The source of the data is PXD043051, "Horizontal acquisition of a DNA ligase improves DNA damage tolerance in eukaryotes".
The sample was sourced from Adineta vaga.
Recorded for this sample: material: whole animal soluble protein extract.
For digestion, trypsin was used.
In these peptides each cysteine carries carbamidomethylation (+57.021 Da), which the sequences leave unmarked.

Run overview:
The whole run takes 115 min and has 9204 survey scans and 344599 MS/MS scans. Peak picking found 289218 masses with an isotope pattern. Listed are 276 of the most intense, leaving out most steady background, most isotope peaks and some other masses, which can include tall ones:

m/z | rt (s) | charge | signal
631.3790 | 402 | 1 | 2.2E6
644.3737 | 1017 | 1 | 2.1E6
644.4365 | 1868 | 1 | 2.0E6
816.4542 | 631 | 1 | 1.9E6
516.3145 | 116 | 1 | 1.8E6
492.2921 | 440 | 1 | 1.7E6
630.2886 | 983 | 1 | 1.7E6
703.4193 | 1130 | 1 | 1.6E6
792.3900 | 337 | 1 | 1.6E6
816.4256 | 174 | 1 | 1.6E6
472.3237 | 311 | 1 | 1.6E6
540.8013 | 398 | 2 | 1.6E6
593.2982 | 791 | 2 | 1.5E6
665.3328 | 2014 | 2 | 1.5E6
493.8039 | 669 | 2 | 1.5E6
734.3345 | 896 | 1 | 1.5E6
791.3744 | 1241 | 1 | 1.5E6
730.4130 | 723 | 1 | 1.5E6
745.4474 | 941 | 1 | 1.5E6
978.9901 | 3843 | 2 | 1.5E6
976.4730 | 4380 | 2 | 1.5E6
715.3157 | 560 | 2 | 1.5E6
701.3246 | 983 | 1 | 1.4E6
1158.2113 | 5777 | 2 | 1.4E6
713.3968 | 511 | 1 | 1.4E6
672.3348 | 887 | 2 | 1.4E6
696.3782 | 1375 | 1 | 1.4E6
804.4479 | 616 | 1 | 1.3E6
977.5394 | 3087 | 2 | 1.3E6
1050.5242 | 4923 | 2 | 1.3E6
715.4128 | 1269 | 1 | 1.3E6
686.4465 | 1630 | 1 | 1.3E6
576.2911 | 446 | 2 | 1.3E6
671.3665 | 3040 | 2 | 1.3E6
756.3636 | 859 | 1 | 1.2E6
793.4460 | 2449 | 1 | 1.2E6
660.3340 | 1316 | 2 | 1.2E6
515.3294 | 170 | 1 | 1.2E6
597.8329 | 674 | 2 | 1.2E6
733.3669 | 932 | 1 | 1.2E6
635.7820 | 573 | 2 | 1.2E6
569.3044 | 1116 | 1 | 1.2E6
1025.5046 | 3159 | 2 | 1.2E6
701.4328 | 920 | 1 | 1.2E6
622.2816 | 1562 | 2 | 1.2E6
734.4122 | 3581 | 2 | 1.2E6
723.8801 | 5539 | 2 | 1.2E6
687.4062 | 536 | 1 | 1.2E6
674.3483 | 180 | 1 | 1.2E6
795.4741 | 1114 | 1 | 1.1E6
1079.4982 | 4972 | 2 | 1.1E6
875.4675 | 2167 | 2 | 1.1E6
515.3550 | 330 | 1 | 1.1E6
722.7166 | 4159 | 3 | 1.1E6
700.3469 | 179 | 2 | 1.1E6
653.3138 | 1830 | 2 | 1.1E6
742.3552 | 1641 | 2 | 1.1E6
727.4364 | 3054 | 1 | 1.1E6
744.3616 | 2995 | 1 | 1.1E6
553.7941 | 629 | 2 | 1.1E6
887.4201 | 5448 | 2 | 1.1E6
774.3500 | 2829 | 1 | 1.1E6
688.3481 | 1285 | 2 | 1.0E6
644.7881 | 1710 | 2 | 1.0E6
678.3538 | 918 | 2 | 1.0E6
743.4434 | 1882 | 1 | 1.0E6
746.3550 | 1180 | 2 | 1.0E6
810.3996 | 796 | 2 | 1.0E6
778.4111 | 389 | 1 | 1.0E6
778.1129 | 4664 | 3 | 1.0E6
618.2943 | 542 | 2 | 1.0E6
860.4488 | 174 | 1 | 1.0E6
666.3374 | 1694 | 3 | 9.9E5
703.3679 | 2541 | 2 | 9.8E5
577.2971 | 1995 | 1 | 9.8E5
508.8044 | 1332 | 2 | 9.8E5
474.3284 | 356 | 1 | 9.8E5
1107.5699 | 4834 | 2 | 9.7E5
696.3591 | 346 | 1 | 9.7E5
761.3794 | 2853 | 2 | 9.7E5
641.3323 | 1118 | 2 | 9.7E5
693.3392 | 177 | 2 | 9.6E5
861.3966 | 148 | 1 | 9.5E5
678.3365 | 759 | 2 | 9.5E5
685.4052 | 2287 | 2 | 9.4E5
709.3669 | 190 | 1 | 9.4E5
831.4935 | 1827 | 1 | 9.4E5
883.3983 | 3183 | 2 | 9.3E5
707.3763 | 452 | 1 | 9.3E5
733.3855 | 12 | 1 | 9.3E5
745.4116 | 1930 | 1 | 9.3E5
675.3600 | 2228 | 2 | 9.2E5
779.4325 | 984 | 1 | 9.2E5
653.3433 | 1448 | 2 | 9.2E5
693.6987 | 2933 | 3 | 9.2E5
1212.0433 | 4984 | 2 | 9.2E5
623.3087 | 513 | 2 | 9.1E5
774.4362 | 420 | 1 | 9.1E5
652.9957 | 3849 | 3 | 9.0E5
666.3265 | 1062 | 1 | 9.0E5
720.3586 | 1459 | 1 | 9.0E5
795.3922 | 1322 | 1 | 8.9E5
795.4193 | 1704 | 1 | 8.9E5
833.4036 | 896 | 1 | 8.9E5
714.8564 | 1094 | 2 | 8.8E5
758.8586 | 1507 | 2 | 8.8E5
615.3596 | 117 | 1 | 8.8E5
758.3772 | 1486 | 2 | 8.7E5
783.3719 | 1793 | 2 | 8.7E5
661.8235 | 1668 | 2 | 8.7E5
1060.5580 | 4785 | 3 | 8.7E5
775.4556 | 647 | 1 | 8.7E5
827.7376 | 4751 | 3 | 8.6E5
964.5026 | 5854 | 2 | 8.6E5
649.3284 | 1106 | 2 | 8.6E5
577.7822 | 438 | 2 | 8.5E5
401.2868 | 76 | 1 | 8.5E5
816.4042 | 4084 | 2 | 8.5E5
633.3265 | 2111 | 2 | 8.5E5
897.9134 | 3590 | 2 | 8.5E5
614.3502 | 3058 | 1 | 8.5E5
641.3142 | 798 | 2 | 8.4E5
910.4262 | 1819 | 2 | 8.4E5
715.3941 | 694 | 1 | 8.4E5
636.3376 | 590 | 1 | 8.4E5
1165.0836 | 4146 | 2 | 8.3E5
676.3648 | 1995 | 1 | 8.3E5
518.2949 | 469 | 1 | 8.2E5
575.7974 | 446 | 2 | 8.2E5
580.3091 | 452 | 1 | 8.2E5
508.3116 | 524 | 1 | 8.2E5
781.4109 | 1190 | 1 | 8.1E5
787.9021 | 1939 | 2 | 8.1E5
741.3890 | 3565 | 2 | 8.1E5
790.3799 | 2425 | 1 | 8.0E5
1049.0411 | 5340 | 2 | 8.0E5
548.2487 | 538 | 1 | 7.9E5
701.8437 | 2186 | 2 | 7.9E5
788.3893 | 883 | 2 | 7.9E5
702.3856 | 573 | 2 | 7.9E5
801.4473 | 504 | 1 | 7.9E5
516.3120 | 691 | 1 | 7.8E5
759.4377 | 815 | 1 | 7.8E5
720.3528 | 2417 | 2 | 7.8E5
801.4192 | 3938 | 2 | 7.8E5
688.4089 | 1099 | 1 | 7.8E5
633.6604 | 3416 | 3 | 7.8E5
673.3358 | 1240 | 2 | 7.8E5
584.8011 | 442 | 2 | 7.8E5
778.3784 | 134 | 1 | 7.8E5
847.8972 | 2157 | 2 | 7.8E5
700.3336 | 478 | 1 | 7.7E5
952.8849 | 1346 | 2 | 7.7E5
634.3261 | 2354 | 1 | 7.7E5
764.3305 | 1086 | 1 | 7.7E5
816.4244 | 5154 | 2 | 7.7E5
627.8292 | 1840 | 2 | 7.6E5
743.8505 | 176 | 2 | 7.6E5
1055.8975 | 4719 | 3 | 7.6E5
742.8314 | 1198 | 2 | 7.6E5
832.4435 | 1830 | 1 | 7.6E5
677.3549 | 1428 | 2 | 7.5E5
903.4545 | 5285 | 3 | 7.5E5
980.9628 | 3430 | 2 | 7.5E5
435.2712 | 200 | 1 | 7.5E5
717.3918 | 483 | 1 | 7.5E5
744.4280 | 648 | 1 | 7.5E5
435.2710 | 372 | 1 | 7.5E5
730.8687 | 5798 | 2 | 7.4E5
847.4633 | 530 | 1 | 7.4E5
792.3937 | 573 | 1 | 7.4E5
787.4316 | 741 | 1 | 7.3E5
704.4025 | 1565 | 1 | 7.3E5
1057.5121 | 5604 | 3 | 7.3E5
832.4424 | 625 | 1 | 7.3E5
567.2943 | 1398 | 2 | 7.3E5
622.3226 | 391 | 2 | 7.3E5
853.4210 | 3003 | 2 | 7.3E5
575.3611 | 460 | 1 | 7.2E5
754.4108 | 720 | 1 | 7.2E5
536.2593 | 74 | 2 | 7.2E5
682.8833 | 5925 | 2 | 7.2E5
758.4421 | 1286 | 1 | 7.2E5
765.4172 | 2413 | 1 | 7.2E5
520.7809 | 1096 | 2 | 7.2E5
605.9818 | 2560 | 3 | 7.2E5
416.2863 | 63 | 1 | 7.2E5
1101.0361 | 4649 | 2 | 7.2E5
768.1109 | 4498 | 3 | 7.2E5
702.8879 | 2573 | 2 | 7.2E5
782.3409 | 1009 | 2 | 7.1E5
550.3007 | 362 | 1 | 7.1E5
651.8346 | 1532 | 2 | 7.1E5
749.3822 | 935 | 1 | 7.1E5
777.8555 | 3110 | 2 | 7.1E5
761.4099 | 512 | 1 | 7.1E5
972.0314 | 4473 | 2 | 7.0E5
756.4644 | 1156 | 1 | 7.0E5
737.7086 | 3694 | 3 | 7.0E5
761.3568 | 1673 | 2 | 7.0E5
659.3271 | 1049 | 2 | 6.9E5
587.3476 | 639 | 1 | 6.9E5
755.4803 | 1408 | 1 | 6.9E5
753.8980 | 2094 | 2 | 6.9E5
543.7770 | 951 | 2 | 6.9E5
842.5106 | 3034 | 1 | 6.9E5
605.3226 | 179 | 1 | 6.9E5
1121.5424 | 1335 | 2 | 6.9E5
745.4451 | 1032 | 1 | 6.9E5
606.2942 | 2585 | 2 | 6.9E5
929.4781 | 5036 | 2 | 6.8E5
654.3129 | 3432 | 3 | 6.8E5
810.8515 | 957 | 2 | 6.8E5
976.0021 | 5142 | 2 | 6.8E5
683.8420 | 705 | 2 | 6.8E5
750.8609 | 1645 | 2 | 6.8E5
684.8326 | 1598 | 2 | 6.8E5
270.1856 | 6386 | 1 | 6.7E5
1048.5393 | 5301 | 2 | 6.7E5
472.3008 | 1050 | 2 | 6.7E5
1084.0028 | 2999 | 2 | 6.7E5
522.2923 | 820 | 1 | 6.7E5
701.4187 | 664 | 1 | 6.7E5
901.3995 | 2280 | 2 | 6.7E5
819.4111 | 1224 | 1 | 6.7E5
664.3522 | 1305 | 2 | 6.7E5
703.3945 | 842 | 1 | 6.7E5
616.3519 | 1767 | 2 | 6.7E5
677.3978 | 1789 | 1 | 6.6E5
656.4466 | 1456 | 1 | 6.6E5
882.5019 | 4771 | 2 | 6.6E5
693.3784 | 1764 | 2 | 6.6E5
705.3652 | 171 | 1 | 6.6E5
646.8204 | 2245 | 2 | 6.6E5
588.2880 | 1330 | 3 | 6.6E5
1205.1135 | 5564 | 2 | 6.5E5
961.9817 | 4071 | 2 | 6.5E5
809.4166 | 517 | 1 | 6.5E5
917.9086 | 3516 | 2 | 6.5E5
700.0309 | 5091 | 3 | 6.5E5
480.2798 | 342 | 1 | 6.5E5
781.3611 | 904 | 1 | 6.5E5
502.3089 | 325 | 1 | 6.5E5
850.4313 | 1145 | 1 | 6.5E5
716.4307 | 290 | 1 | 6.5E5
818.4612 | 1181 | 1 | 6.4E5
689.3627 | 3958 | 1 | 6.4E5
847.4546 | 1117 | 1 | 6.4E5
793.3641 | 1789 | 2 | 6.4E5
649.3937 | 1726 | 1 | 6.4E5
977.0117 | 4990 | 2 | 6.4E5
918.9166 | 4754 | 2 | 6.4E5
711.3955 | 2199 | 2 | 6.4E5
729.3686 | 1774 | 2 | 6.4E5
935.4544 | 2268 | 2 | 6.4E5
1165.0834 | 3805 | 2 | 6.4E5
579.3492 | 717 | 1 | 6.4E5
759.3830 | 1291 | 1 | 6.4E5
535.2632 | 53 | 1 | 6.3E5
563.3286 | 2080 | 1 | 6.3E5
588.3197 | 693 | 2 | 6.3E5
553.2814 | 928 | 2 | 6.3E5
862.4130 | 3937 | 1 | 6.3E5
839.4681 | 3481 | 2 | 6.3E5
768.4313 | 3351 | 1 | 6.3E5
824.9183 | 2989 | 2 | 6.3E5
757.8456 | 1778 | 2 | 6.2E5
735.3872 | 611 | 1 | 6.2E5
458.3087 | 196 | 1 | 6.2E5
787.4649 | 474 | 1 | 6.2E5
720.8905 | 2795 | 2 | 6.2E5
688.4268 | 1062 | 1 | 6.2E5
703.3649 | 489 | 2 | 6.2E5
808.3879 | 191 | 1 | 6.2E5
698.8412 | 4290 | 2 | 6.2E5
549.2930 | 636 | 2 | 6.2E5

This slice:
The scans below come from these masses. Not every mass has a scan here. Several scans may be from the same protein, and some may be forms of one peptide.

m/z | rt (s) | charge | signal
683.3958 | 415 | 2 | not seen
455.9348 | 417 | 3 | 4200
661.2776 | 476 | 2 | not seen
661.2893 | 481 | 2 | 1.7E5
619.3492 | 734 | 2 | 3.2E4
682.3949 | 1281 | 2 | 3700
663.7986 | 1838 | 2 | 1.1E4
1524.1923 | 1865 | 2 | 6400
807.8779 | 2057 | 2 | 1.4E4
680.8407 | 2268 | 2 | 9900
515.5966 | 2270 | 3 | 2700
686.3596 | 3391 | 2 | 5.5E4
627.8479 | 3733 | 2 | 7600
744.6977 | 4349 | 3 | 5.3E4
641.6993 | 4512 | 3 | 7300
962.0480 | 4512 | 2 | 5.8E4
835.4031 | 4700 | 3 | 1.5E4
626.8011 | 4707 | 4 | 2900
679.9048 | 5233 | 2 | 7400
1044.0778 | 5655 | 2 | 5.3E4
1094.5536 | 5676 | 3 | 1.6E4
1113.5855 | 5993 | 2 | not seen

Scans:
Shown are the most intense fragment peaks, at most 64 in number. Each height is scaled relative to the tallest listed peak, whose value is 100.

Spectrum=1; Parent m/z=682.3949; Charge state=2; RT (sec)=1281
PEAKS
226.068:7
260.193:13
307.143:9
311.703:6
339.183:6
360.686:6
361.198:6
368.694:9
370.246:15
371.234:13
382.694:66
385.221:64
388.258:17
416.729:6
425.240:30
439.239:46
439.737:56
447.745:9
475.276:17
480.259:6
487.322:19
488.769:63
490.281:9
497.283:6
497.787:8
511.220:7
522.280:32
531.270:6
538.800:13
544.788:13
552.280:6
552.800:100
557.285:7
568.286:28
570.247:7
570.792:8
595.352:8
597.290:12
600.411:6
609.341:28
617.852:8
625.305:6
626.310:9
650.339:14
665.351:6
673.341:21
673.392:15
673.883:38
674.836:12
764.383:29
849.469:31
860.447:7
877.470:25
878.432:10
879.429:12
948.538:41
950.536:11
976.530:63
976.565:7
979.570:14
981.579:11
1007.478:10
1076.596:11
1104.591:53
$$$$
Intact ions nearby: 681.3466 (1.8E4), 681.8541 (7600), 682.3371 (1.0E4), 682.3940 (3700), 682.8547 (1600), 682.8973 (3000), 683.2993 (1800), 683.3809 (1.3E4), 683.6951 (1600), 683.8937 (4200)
Possible identities: {"RLDHQNIVQLK": "high"}
Marked peaks: 260.193 y2, 370.246 y3-H2O, 371.234 y3-NH3, 382.694 b6^2+, 385.221 b3, 388.258 y3, 439.239 b7^2+, 480.259 b8-NH3^2+, 487.322 y4, 488.769 b8^2+, 490.281 y8^2+, 522.280 b4, 538.800 y9-H2O^2+, 552.800 b9^2+, 600.411 y5, 609.341 b10^2+, 650.339 b5, 673.392 parent-H2O^2+, 673.883 parent-NH3^2+, 764.383 b6, 849.469 a7, 860.447 b7-NH3, 877.470 b7, 948.538 a8, 976.530 b8, 979.570 y8, 1076.596 y9-H2O, 1104.591 b9

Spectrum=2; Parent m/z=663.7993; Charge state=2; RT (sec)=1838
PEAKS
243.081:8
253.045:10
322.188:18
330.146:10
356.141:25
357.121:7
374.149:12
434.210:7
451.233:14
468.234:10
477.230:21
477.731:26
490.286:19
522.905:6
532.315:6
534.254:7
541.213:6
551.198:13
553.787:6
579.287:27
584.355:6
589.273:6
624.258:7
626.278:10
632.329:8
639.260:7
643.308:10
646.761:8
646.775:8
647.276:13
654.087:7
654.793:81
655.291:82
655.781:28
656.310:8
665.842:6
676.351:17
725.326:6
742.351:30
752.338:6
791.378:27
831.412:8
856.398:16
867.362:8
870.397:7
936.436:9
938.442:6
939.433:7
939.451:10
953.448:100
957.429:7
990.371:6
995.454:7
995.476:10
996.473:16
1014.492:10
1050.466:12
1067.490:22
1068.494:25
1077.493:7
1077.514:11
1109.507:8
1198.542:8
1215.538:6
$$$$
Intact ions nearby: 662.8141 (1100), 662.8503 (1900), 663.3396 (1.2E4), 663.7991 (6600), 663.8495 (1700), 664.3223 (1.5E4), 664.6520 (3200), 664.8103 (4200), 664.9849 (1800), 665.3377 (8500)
Possible identities: {"QMNPNYQEFR": "high"}
Marked peaks: 243.081 b2-NH3, 322.188 y2, 356.141 b3-H2O, 357.121 b3-NH3, 374.149 b3, 434.210 y3-NH3, 451.233 y3, 477.230 y7^2+, 534.254 y8^2+, 579.287 y4, 654.793 parent-H2O^2+, 655.291 parent-NH3^2+, 725.326 y5-NH3, 742.351 y5, 856.398 y6, 953.448 y7, 1050.466 y8-NH3, 1067.490 y8, 1068.494 y8 isotope, 1198.542 y9

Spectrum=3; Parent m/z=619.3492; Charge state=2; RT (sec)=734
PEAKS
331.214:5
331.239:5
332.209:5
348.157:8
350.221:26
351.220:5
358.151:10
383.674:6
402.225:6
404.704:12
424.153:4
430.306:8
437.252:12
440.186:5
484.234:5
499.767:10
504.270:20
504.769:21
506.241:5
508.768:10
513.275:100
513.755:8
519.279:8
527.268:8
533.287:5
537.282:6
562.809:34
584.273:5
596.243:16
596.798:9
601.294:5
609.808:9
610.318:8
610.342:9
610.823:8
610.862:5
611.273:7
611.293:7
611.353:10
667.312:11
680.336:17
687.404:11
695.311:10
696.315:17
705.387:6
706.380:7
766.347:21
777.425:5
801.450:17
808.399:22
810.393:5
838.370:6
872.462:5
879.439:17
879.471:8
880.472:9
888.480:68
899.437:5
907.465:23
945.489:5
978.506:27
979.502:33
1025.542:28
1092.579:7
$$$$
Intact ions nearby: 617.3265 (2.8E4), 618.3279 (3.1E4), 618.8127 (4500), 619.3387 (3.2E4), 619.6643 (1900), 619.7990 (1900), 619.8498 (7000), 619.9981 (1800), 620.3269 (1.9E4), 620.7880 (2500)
Possible identities: {"IVHSNEQVAIK": "low", "LVHSNEQVAIK": "low"}
I/L variants: identical fragment masses.
Marked peaks (best match): 331.239 y3, 332.209 b3-H2O, 350.221 b3, 404.704 b7^2+, 430.306 y4, 437.252 b4, 504.270 y9-H2O^2+, 504.769 y9-H2O^2+ isotope, 513.275 y9^2+, 533.287 b5-H2O, 562.809 y10^2+, 610.342 parent-H2O^2+, 680.336 b6, 687.404 y6, 801.450 y7, 808.399 b7, 879.471 a8, 888.480 y8, 907.465 b8, 978.506 b9, 979.502 b9 isotope, 1025.542 y9

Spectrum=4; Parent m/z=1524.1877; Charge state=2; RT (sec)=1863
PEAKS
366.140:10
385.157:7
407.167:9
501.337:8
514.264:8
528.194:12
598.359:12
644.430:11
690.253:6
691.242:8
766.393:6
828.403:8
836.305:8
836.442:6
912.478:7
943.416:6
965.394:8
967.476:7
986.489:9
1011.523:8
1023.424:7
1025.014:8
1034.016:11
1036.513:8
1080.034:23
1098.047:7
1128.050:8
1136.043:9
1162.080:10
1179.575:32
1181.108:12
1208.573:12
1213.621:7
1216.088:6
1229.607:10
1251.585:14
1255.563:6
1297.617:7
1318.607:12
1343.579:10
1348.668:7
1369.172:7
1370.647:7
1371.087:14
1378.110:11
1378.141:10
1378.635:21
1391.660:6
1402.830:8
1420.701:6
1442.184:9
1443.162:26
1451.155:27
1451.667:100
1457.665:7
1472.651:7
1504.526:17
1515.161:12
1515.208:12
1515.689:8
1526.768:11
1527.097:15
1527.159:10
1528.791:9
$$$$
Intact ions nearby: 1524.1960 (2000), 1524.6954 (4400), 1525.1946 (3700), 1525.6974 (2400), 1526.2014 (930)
Possible identities: not identified

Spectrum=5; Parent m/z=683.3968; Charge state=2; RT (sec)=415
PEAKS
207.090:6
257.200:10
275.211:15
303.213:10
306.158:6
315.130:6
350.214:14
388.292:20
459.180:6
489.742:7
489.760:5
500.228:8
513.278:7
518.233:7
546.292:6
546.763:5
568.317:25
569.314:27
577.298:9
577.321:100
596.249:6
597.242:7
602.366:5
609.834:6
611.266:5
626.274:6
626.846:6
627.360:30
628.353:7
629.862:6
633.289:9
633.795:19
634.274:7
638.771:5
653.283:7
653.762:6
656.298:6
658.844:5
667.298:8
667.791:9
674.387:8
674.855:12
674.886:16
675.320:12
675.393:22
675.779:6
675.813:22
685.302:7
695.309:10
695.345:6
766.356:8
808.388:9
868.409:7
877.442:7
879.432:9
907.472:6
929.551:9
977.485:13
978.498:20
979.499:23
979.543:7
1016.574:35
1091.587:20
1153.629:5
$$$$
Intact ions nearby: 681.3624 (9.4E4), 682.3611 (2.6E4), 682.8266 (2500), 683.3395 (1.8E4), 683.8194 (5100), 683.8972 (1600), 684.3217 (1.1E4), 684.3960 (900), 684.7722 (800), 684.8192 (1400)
Possible identities: {"IVHSNEQVAIKK": "low", "LVHSNEQVAIKK": "low"}
I/L variants: identical fragment masses.
Marked peaks (best match): 275.211 y2, 350.214 b3, 388.292 y3, 489.760 b9^2+, 546.292 b10^2+, 568.317 y10-H2O^2+, 577.321 y10^2+, 626.846 y11^2+, 674.387 parent-H2O^2+, 674.886 parent-NH3^2+, 675.393 parent-NH3^2+ isotope, 808.388 b7, 907.472 b8, 929.551 y8, 978.498 b9, 979.499 b9 isotope, 1016.574 y9, 1091.587 b10, 1153.629 y10

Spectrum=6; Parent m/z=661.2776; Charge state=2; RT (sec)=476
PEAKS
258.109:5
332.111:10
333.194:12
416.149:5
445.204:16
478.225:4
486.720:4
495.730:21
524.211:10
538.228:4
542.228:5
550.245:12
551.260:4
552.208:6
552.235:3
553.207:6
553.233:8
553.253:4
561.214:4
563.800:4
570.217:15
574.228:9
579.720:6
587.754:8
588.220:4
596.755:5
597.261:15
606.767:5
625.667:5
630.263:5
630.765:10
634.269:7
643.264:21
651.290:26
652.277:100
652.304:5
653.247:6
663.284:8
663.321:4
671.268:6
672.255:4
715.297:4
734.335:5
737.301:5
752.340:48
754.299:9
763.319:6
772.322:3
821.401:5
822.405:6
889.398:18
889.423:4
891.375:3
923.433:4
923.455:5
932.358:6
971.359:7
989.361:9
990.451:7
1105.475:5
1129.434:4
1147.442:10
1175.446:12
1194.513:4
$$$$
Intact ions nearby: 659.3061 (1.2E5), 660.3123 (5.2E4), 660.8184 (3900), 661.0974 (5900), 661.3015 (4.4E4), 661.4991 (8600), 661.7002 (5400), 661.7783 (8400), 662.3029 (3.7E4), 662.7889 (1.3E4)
Possible identities: not identified

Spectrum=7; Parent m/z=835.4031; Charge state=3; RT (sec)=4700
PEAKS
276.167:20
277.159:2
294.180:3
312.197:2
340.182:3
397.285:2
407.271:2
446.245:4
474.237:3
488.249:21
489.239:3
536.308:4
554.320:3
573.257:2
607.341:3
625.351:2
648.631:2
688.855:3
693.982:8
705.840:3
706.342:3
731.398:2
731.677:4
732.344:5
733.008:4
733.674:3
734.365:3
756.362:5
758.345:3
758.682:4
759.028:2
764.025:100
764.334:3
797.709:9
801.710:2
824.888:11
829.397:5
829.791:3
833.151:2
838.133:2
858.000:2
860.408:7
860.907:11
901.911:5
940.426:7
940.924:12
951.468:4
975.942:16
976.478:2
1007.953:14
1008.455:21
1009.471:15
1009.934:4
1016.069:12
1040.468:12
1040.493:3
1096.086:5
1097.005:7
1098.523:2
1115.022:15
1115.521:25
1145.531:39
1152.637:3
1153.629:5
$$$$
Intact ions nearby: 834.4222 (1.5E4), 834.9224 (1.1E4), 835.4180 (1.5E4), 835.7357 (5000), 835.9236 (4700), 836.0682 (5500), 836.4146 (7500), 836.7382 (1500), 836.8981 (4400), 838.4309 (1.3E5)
Possible identities: {"LTPLEACAHTFFDELRDPDTR": "high"}
Marked peaks: 276.167 y2, 294.180 b3-H2O, 312.197 b3, 407.271 b4-H2O, 488.249 y4, 536.308 b5-H2O, 554.320 b5, 607.341 b6-H2O, 625.351 b6, 705.840 y11^2+, 706.342 y11^2+ isotope, 731.677 y18^3+, 756.362 y12^2+, 764.025 y19^3+, 797.709 y20^3+, 824.888 y13^2+, 829.397 parent-H2O^3+, 860.408 y14^2+, 860.907 y14^2+ isotope, 940.426 y15^2+, 940.924 y15^2+ isotope, 951.468 b16^2+, 975.942 y16^2+, 1040.468 y17^2+, 1097.005 y18^2+, 1098.523 y9-H2O, 1115.022 b19^2+, 1115.521 b19^2+ isotope, 1145.531 y19^2+

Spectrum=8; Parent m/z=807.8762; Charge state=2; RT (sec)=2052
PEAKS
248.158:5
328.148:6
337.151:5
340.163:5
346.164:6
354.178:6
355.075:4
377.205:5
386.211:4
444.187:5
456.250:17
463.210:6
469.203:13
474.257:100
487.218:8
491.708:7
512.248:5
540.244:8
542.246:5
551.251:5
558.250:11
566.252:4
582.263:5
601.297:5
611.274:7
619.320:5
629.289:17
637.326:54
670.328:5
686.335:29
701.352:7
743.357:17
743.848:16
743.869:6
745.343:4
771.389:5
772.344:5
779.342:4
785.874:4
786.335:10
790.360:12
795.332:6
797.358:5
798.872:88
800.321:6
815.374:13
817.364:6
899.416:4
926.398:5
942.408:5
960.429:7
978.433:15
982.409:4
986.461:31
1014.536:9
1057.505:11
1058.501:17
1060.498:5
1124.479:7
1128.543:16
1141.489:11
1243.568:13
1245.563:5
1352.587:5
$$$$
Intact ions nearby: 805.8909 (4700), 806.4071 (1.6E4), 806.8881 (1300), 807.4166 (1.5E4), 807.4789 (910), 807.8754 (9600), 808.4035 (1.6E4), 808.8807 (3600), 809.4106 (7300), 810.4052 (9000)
Possible identities: {"ENKDAAWYYP[Oxidation]DVK": "low"}
Marked peaks: 354.178 b3-H2O, 444.187 DAAW internal, 456.250 y4-H2O, 469.203 b4-H2O, 474.257 y4, 487.218 b4, 540.244 b5-H2O, 558.250 b5, 601.297 a6, 611.274 b6-H2O, 619.320 y5-H2O, 629.289 b6, 637.326 y5, 686.335 y11^2+, 743.357 y12^2+, 797.358 b7-H2O, 798.872 parent-H2O^2+, 815.374 b7, 960.429 b8-H2O, 978.433 b8, 986.461 y7, 1057.505 y8, 1124.479 b9-NH3, 1128.543 y9, 1141.489 b9, 1243.568 y10

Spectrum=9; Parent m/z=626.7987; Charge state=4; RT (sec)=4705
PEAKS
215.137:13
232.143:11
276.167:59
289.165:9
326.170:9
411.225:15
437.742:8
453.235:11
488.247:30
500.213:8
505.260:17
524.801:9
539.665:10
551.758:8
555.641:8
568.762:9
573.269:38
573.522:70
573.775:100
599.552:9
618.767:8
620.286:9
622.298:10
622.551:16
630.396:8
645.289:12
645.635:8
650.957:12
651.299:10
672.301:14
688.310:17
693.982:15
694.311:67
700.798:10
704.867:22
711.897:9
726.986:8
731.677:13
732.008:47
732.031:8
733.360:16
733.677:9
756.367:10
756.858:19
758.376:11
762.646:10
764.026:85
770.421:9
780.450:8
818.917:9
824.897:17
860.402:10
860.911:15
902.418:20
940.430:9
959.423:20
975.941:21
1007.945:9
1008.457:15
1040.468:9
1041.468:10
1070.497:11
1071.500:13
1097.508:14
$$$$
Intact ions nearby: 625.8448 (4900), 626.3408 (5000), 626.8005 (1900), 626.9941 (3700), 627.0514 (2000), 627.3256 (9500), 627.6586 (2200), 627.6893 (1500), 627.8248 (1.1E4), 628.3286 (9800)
The same neutral mass as scan 7, in a different charge state and at about the same time. Shared peaks include scan 7's y12^2+, y13^2+, y14^2+, y15^2+, y16^2+, y17^2+, y18^3+ and y19^3+.
Possible identities: {"LTPLEACAHTFFDELRDPDTR": "high"}
Marked peaks: 215.137 b2, 276.167 y2, 411.225 PLEA internal, 488.247 y4, 573.269 y19^4+, 573.522 y19^4+ isotope, 573.775 y19^4+ 2nd isotope, 622.298 parent-H2O^4+, 622.551 parent-NH3^4+, 650.957 y16^3+, 693.982 y17^3+, 731.677 y18^3+, 756.367 y12^2+, 764.026 y19^3+, 824.897 y13^2+, 860.402 y14^2+, 860.911 y14^2+ isotope, 940.430 y15^2+, 975.941 y16^2+, 1040.468 y17^2+

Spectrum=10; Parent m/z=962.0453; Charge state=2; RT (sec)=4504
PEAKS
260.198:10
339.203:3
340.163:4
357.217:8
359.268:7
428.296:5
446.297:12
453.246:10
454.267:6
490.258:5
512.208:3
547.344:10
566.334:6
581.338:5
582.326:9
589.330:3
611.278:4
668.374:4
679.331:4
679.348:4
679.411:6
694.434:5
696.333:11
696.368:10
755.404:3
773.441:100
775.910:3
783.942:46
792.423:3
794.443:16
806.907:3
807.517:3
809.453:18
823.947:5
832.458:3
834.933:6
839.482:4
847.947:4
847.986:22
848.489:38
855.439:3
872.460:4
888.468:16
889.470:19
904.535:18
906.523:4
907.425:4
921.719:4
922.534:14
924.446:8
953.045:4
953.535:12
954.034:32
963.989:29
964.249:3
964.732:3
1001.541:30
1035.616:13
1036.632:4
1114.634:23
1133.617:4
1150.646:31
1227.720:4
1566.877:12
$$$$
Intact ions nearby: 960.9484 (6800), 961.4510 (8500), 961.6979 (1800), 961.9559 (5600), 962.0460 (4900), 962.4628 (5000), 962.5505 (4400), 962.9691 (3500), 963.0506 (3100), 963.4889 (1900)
Possible identities: {"DIKPQNLLLDPETSVLK": "fairly high"}
Marked peaks: 260.198 y2, 339.203 b3-H2O, 340.163 PQN internal, 357.217 b3, 359.268 y3, 446.297 y4, 453.246 PQNL internal, 454.267 b4, 547.344 y5, 566.334 PQNLL internal, 582.326 b5, 668.374 a6, 679.348 b6-NH3, 679.411 PQNLLL internal, 696.368 b6, 773.441 y7, 783.942 y14^2+, 792.423 b7-NH3, 809.453 b7, 823.947 b15-NH3^2+, 832.458 b15^2+, 839.482 y15-NH3^2+, 847.986 y15^2+, 848.489 y15^2+ isotope, 888.468 y8, 904.535 y16^2+, 922.534 b8, 953.045 parent-H2O^2+, 953.535 parent-NH3^2+, 1001.541 y9, 1035.616 b9, 1114.634 y10, 1133.617 b10-NH3, 1150.646 b10, 1227.720 y11, 1566.877 y14

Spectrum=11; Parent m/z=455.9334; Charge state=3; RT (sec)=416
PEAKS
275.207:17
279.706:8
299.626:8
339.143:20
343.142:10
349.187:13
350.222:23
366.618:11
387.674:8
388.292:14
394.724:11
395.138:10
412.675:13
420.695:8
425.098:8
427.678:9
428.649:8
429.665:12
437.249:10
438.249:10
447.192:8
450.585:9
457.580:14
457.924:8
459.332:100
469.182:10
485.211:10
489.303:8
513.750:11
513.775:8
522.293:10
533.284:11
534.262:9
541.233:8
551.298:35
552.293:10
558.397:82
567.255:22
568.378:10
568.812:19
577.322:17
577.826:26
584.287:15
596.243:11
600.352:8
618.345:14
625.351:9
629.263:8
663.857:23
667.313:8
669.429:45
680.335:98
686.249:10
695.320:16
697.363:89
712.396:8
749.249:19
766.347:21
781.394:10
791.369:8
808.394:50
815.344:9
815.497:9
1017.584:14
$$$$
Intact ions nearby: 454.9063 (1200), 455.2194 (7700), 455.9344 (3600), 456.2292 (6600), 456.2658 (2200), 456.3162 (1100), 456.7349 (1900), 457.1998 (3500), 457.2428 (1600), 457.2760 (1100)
Possible identities: {"IVHSNEQVAIKK": "low", "LVHSNEQVAIKK": "low"}
I/L variants: identical fragment masses.
Marked peaks (best match): 275.207 y2, 279.706 y5^2+, 339.143 HSN internal, 350.222 b3, 388.292 y3, 437.249 b4, 459.332 y4, 533.284 b5-H2O, 534.262 b5-NH3, 551.298 b5, 558.397 y5, 568.812 y10-NH3^2+, 577.322 y10^2+, 618.345 y11-NH3^2+, 669.429 y6-NH3, 680.335 b6, 791.369 b7-NH3, 808.394 b7, 815.497 y7

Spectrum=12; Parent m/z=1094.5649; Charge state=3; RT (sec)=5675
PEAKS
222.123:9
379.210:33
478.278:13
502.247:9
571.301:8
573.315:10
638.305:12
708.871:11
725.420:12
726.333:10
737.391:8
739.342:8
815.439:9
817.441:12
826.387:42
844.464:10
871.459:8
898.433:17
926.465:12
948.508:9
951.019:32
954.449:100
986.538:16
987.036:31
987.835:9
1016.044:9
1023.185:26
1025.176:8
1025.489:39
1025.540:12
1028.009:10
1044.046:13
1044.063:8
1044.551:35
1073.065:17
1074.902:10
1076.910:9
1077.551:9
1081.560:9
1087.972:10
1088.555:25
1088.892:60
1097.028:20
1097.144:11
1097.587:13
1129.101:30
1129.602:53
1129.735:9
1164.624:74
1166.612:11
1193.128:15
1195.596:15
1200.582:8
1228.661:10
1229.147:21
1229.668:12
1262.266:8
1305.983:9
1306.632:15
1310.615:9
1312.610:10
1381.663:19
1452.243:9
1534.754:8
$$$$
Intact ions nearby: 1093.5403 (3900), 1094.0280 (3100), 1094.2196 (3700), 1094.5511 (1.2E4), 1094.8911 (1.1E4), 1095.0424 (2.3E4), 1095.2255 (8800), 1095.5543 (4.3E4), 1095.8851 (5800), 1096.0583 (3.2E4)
Possible identities: {"LTPVKDGEYLKEEIATLADGVAGATSCIFGR": "low"}
Marked peaks: 379.210 y3, 951.019 b17^2+, 986.538 b18^2+, 987.036 b18^2+ isotope, 1023.185 y29^3+, 1044.046 b19^2+, 1088.555 parent-H2O^3+, 1088.892 parent-NH3^3+, 1195.596 y12, 1310.615 y13, 1381.663 y14, 1452.243 b28^2+

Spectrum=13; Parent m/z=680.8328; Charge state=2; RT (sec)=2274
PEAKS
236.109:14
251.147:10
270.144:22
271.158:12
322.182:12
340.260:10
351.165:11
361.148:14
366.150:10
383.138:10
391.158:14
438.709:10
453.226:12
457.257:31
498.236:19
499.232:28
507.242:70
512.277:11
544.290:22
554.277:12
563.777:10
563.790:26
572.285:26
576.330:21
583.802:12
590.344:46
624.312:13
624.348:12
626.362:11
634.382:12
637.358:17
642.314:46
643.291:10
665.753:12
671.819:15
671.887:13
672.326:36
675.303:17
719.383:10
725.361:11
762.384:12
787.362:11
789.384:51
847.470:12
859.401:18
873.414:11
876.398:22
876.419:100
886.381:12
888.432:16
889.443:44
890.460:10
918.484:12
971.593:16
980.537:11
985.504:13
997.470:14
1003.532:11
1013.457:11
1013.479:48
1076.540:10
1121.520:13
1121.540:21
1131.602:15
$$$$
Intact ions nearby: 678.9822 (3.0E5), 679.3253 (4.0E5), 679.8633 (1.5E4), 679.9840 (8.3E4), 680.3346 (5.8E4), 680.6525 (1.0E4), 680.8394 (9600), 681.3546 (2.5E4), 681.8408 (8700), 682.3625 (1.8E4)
Possible identities: {"AYIHSFGICHR": "high"}
Marked peaks: 438.709 y7^2+, 498.236 y8-H2O^2+, 507.242 y8^2+, 544.290 a5, 554.277 b5-H2O, 563.777 y9^2+, 572.285 b5, 642.314 y5, 671.819 parent-H2O^2+, 672.326 parent-NH3^2+, 789.384 y6, 859.401 y7-NH3, 876.419 y7, 889.443 b8, 1013.479 y8

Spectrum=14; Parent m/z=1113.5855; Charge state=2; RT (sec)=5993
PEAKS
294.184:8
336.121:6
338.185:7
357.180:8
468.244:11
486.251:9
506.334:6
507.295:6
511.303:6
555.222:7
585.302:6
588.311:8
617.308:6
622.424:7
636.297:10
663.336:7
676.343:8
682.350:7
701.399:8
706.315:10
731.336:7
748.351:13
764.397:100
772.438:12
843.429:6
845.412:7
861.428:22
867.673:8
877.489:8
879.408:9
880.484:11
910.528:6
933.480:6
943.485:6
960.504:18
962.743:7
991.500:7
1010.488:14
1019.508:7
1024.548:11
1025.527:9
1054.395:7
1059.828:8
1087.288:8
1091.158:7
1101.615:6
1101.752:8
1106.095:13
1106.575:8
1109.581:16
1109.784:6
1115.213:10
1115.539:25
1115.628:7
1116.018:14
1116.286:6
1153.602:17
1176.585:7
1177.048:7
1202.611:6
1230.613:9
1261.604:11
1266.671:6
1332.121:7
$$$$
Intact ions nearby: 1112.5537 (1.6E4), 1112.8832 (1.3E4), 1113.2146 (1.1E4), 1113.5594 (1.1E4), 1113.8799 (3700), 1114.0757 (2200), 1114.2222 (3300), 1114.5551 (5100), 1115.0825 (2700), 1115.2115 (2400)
Possible identities: {"EEVYLNLVLEFIPETVYR": "fairly high"}
Marked peaks: 338.185 y2, 731.336 b6-NH3, 748.351 b6, 764.397 y6, 843.429 b7-H2O, 861.428 b7, 877.489 y7, 943.485 b8-NH3, 960.504 b8, 1024.548 y8, 1153.602 y9, 1202.611 b10, 1266.671 y10

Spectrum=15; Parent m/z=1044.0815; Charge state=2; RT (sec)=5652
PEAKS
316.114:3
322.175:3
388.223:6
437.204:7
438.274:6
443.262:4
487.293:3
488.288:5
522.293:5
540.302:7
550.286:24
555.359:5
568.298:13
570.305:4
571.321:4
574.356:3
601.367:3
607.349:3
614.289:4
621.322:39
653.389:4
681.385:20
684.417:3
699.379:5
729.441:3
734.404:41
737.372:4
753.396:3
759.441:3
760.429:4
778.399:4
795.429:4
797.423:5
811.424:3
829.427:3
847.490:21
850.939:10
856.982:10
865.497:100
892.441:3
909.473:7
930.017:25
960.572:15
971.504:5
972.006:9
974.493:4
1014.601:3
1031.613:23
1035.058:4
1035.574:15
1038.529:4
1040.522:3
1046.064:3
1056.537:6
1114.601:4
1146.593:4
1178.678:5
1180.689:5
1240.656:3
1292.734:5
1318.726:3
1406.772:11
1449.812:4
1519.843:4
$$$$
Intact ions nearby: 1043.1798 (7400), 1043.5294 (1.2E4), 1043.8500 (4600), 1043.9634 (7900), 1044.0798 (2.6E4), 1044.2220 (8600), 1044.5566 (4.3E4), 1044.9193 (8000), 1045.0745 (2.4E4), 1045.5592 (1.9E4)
Possible identities: unknown

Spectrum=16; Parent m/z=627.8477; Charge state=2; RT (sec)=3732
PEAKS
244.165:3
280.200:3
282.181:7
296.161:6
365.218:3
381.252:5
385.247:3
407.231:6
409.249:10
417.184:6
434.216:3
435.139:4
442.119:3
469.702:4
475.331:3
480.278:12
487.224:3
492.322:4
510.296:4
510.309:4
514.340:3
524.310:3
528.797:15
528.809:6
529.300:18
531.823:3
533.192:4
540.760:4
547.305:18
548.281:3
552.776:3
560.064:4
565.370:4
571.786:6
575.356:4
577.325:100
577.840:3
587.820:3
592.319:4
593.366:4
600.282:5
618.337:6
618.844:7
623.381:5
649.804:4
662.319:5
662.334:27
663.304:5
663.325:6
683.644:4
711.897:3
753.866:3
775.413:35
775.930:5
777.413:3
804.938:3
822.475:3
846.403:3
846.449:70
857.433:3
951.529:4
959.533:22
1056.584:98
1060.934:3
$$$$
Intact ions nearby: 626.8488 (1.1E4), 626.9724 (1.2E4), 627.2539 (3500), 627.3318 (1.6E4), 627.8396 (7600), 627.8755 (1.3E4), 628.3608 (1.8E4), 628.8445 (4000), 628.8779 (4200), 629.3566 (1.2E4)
Possible identities: {"TPPLAIDLVCR": "high"}
Marked peaks: 282.181 PLA internal, 296.161 b3, 381.252 a4, 409.249 b4, 434.216 y3, 480.278 b5, 492.322 PPLAI internal, 510.296 PLAID internal, 528.797 y9^2+, 529.300 y9^2+ isotope, 547.305 y4, 565.370 a6, 575.356 b6-H2O, 577.325 y10^2+, 593.366 b6, 618.844 parent-H2O^2+, 623.381 PLAIDL internal, 662.334 y5, 775.413 y6, 846.449 y7, 959.533 y8, 1056.584 y9

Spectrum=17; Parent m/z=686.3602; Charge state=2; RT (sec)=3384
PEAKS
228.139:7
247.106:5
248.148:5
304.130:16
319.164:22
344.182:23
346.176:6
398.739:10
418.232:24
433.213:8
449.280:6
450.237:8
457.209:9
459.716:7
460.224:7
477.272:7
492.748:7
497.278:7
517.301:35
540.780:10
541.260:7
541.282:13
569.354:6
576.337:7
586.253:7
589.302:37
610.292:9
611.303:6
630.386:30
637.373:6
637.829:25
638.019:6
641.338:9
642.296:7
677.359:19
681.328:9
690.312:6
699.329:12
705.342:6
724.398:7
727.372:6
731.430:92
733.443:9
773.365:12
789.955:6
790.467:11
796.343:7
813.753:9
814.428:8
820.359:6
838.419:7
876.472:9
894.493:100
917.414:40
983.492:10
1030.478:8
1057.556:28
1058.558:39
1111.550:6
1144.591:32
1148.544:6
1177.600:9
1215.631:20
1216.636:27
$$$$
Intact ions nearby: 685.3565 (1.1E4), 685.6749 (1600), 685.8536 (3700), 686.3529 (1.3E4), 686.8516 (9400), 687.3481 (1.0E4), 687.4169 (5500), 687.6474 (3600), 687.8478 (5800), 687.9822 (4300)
Possible identities: {"GVASYYTLVVDGK": "high"}
Marked peaks: 228.139 b3, 319.164 y3, 418.232 y4, 460.224 b5-H2O, 477.272 YTLV internal, 517.301 y5, 630.386 y6, 677.359 parent-H2O^2+, 731.430 y7, 876.472 y8-H2O, 894.493 y8, 1057.556 y9, 1144.591 y10, 1215.631 y11, 1216.636 y11 isotope

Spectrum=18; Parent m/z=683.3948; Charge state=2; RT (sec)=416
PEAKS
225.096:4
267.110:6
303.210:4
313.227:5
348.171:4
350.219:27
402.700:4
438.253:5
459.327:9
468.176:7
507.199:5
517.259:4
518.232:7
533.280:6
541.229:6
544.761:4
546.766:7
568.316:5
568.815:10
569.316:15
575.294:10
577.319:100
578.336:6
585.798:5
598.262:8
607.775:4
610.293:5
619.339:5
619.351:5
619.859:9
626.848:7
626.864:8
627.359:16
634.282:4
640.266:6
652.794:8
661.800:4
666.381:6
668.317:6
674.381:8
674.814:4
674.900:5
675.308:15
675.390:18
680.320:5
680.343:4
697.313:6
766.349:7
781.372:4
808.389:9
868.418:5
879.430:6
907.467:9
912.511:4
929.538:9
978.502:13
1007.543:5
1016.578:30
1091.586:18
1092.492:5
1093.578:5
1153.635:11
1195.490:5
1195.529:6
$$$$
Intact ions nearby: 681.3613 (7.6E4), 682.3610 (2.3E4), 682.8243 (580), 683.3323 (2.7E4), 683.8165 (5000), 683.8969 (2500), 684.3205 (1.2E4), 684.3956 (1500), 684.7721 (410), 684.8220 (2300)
Possible identities: {"IVHSNEQVAIKK": "low", "LVHSNEQVAIKK": "low"}
I/L variants: identical fragment masses.
Marked peaks (best match): 350.219 b3, 459.327 y4, 533.280 b5-H2O, 568.316 y10-H2O^2+, 568.815 y10-NH3^2+, 577.319 y10^2+, 626.848 y11^2+, 674.381 parent-H2O^2+, 680.343 b6, 808.389 b7, 907.467 b8, 912.511 y8-NH3, 929.538 y8, 978.502 b9, 1016.578 y9, 1091.586 b10, 1153.635 y10

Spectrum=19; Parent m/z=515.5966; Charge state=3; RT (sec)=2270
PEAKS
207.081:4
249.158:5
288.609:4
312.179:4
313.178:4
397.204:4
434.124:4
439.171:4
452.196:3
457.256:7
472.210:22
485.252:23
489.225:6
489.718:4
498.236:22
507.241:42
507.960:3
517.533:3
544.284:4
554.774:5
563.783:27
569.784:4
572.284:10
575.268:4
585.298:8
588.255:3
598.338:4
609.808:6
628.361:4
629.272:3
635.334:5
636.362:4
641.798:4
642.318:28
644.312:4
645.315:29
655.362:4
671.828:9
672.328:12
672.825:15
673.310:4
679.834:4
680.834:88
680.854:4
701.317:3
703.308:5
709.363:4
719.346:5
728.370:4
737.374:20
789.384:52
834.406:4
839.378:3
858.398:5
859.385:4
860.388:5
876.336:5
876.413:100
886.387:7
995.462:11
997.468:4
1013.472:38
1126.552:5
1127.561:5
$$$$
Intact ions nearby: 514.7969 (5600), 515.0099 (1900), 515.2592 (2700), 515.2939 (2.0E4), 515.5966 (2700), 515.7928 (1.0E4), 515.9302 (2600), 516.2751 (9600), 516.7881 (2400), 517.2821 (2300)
Compared with scan 13, this peptide measures about 184.12 Da heavier. Recurring here: scan 13's y5, y6, y7, y8, y8^2+ and y9^2+.
Possible identities: {"ALAYIHSFGICHR": "high"}
Marked peaks: 312.179 y2, 472.210 y3, 485.252 AYIH internal, 498.236 y8-H2O^2+, 507.241 y8^2+, 554.774 y9-H2O^2+, 563.783 y9^2+, 585.298 y4, 642.318 y5, 645.315 y10^2+, 671.828 y11-H2O^2+, 672.328 y11-NH3^2+, 672.825 y11-NH3^2+ isotope, 680.834 y11^2+, 728.370 y12-H2O^2+, 737.374 y12^2+, 789.384 y6, 858.398 y7-H2O, 859.385 y7-NH3, 876.413 y7, 995.462 y8-H2O, 1013.472 y8, 1126.552 y9, 1127.561 y9 isotope

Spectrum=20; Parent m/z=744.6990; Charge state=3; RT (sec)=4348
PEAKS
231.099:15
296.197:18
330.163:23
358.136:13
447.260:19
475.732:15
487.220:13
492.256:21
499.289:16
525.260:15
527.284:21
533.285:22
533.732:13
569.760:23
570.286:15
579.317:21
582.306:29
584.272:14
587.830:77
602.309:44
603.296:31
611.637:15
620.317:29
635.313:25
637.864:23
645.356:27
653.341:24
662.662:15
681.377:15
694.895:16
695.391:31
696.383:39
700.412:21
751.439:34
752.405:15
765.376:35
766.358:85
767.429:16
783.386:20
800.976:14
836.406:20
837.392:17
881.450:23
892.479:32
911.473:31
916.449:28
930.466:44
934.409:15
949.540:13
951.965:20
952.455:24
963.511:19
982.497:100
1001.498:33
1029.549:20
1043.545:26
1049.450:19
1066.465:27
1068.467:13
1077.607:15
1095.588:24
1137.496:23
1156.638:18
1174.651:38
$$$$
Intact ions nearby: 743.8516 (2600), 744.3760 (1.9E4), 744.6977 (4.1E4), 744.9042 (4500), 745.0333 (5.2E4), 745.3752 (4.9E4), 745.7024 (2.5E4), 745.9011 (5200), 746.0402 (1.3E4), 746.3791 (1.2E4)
Possible identities: no reliable match

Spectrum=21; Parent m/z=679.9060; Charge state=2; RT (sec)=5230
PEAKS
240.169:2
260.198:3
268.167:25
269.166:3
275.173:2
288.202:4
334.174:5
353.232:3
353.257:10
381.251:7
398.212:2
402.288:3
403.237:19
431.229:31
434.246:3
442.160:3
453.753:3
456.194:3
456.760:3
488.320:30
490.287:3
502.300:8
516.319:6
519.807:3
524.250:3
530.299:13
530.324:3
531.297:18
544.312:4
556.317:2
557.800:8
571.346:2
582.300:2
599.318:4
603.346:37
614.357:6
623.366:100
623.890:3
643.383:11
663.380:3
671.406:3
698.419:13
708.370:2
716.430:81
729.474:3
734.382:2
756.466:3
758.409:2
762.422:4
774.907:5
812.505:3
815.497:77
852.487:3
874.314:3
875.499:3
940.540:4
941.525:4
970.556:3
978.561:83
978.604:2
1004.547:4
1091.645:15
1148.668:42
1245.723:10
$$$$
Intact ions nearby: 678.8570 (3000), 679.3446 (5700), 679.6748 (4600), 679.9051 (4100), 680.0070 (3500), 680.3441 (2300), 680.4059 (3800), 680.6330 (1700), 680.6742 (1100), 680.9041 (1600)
Possible identities: {"IPGLYVIDSIIR": "high"}
Marked peaks: 240.169 a3, 268.167 b3, 288.202 y2, 334.174 GLY internal, 353.257 a4, 381.251 b4, 431.229 PGLY internal, 488.320 y4, 516.319 a5, 530.299 PGLYV internal, 544.312 b5, 603.346 y5, 614.357 y11-H2O^2+, 623.366 y11^2+, 643.383 b6, 698.419 y6-H2O, 716.430 y6, 756.466 b7, 815.497 y7, 978.561 y8, 1091.645 y9, 1148.668 y10, 1245.723 y11

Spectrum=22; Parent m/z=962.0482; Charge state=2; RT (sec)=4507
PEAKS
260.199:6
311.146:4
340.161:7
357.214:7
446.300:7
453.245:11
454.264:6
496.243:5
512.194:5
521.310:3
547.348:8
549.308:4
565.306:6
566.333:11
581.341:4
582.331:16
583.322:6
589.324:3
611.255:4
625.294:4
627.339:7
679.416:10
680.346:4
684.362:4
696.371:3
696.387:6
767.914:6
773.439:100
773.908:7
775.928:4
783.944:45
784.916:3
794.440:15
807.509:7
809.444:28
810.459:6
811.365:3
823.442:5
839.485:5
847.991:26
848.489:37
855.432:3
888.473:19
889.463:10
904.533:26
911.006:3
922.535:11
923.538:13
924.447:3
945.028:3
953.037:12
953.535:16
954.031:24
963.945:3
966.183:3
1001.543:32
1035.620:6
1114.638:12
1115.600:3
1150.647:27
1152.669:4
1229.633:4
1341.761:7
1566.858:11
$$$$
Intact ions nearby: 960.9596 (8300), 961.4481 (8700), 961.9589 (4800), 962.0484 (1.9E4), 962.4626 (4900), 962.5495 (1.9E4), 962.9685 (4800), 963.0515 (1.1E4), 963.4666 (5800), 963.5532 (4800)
Possible identities: no confident match

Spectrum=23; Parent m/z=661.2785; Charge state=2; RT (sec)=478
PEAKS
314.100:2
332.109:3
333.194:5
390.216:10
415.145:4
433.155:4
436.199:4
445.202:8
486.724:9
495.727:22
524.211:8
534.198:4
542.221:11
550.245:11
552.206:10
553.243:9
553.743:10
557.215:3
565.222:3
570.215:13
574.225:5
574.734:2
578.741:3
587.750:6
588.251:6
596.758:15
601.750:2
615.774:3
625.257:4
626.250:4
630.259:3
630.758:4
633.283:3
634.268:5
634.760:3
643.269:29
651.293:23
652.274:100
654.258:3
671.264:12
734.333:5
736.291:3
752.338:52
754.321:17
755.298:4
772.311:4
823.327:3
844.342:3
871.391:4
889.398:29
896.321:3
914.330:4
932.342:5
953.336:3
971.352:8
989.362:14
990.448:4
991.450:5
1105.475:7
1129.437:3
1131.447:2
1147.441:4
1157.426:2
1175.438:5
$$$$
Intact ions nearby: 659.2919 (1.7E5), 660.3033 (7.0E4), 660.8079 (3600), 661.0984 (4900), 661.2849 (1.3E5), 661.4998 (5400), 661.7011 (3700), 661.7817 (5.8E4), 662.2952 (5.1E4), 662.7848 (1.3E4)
Possible identities: not identified

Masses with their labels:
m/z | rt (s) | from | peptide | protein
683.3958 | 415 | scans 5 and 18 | IVHSNEQVAIKK (I or L uncertain) | Protein kinase domain-containing protein (A0A816G2M7)
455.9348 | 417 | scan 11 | IVHSNEQVAIKK (I or L uncertain) | Protein kinase domain-containing protein (A0A816G2M7)
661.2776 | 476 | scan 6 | no label | -
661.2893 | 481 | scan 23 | no label | -
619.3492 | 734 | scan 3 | IVHSNEQVAIK (I or L uncertain) | Protein kinase domain-containing protein (A0A816G2M7)
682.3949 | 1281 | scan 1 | RLDHQNIVQLK | Protein kinase domain-containing protein (A0A816G2M7)
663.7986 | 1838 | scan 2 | QMNPNYQEFR | Protein kinase domain-containing protein (A0A816G2M7)
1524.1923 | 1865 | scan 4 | no label | -
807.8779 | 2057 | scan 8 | ENKDAAWYYP[Oxidation]DVK (uncertain) | DUF427 domain-containing protein (A0A816BYV9), if the peptide is right
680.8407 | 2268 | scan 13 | AYIHSFGICHR | Protein kinase domain-containing protein (A0A816G2M7)
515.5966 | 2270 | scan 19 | ALAYIHSFGICHR | Protein kinase domain-containing protein (A0A816G2M7)
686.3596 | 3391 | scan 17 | GVASYYTLVVDGK | DUF427 domain-containing protein (A0A816BYV9)
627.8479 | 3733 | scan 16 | TPPLAIDLVCR | a variant or close relative of Protein kinase domain-containing protein (A0A816G2M7)
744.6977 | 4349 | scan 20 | no label | -
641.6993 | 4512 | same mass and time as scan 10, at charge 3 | DIKPQNLLLDPETSVLK | Protein kinase domain-containing protein (A0A816G2M7)
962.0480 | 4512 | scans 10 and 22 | DIKPQNLLLDPETSVLK | Protein kinase domain-containing protein (A0A816G2M7)
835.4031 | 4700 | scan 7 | LTPLEACAHTFFDELRDPDTR | a variant or close relative of Protein kinase domain-containing protein (A0A816G2M7)
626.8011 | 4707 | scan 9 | LTPLEACAHTFFDELRDPDTR | a variant or close relative of Protein kinase domain-containing protein (A0A816G2M7)
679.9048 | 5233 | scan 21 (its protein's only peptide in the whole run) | IPGLYVIDSIIR | Uncharacterized protein (A0A815MCI1) (rests on one peptide)
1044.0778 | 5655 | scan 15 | no label | -
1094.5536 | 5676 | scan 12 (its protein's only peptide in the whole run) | LTPVKDGEYLKEEIATLADGVAGATSCIFGR (uncertain) | Calcium-dependent phosphotriesterase (A0A816BD83), if the peptide is right (rests on one peptide)
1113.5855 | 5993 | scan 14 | EEVYLNLVLEFIPETVYR | Protein kinase domain-containing protein (A0A816G2M7)

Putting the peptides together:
- Scans 1, 2, 3, 5, 7, 9, 10, 11, 13, 14, 16, 18 and 19: 10 peptides of Protein kinase domain-containing protein (XAT740_LOCUS58288, A0A816G2M7, Adineta ricciae) or of its close relatives.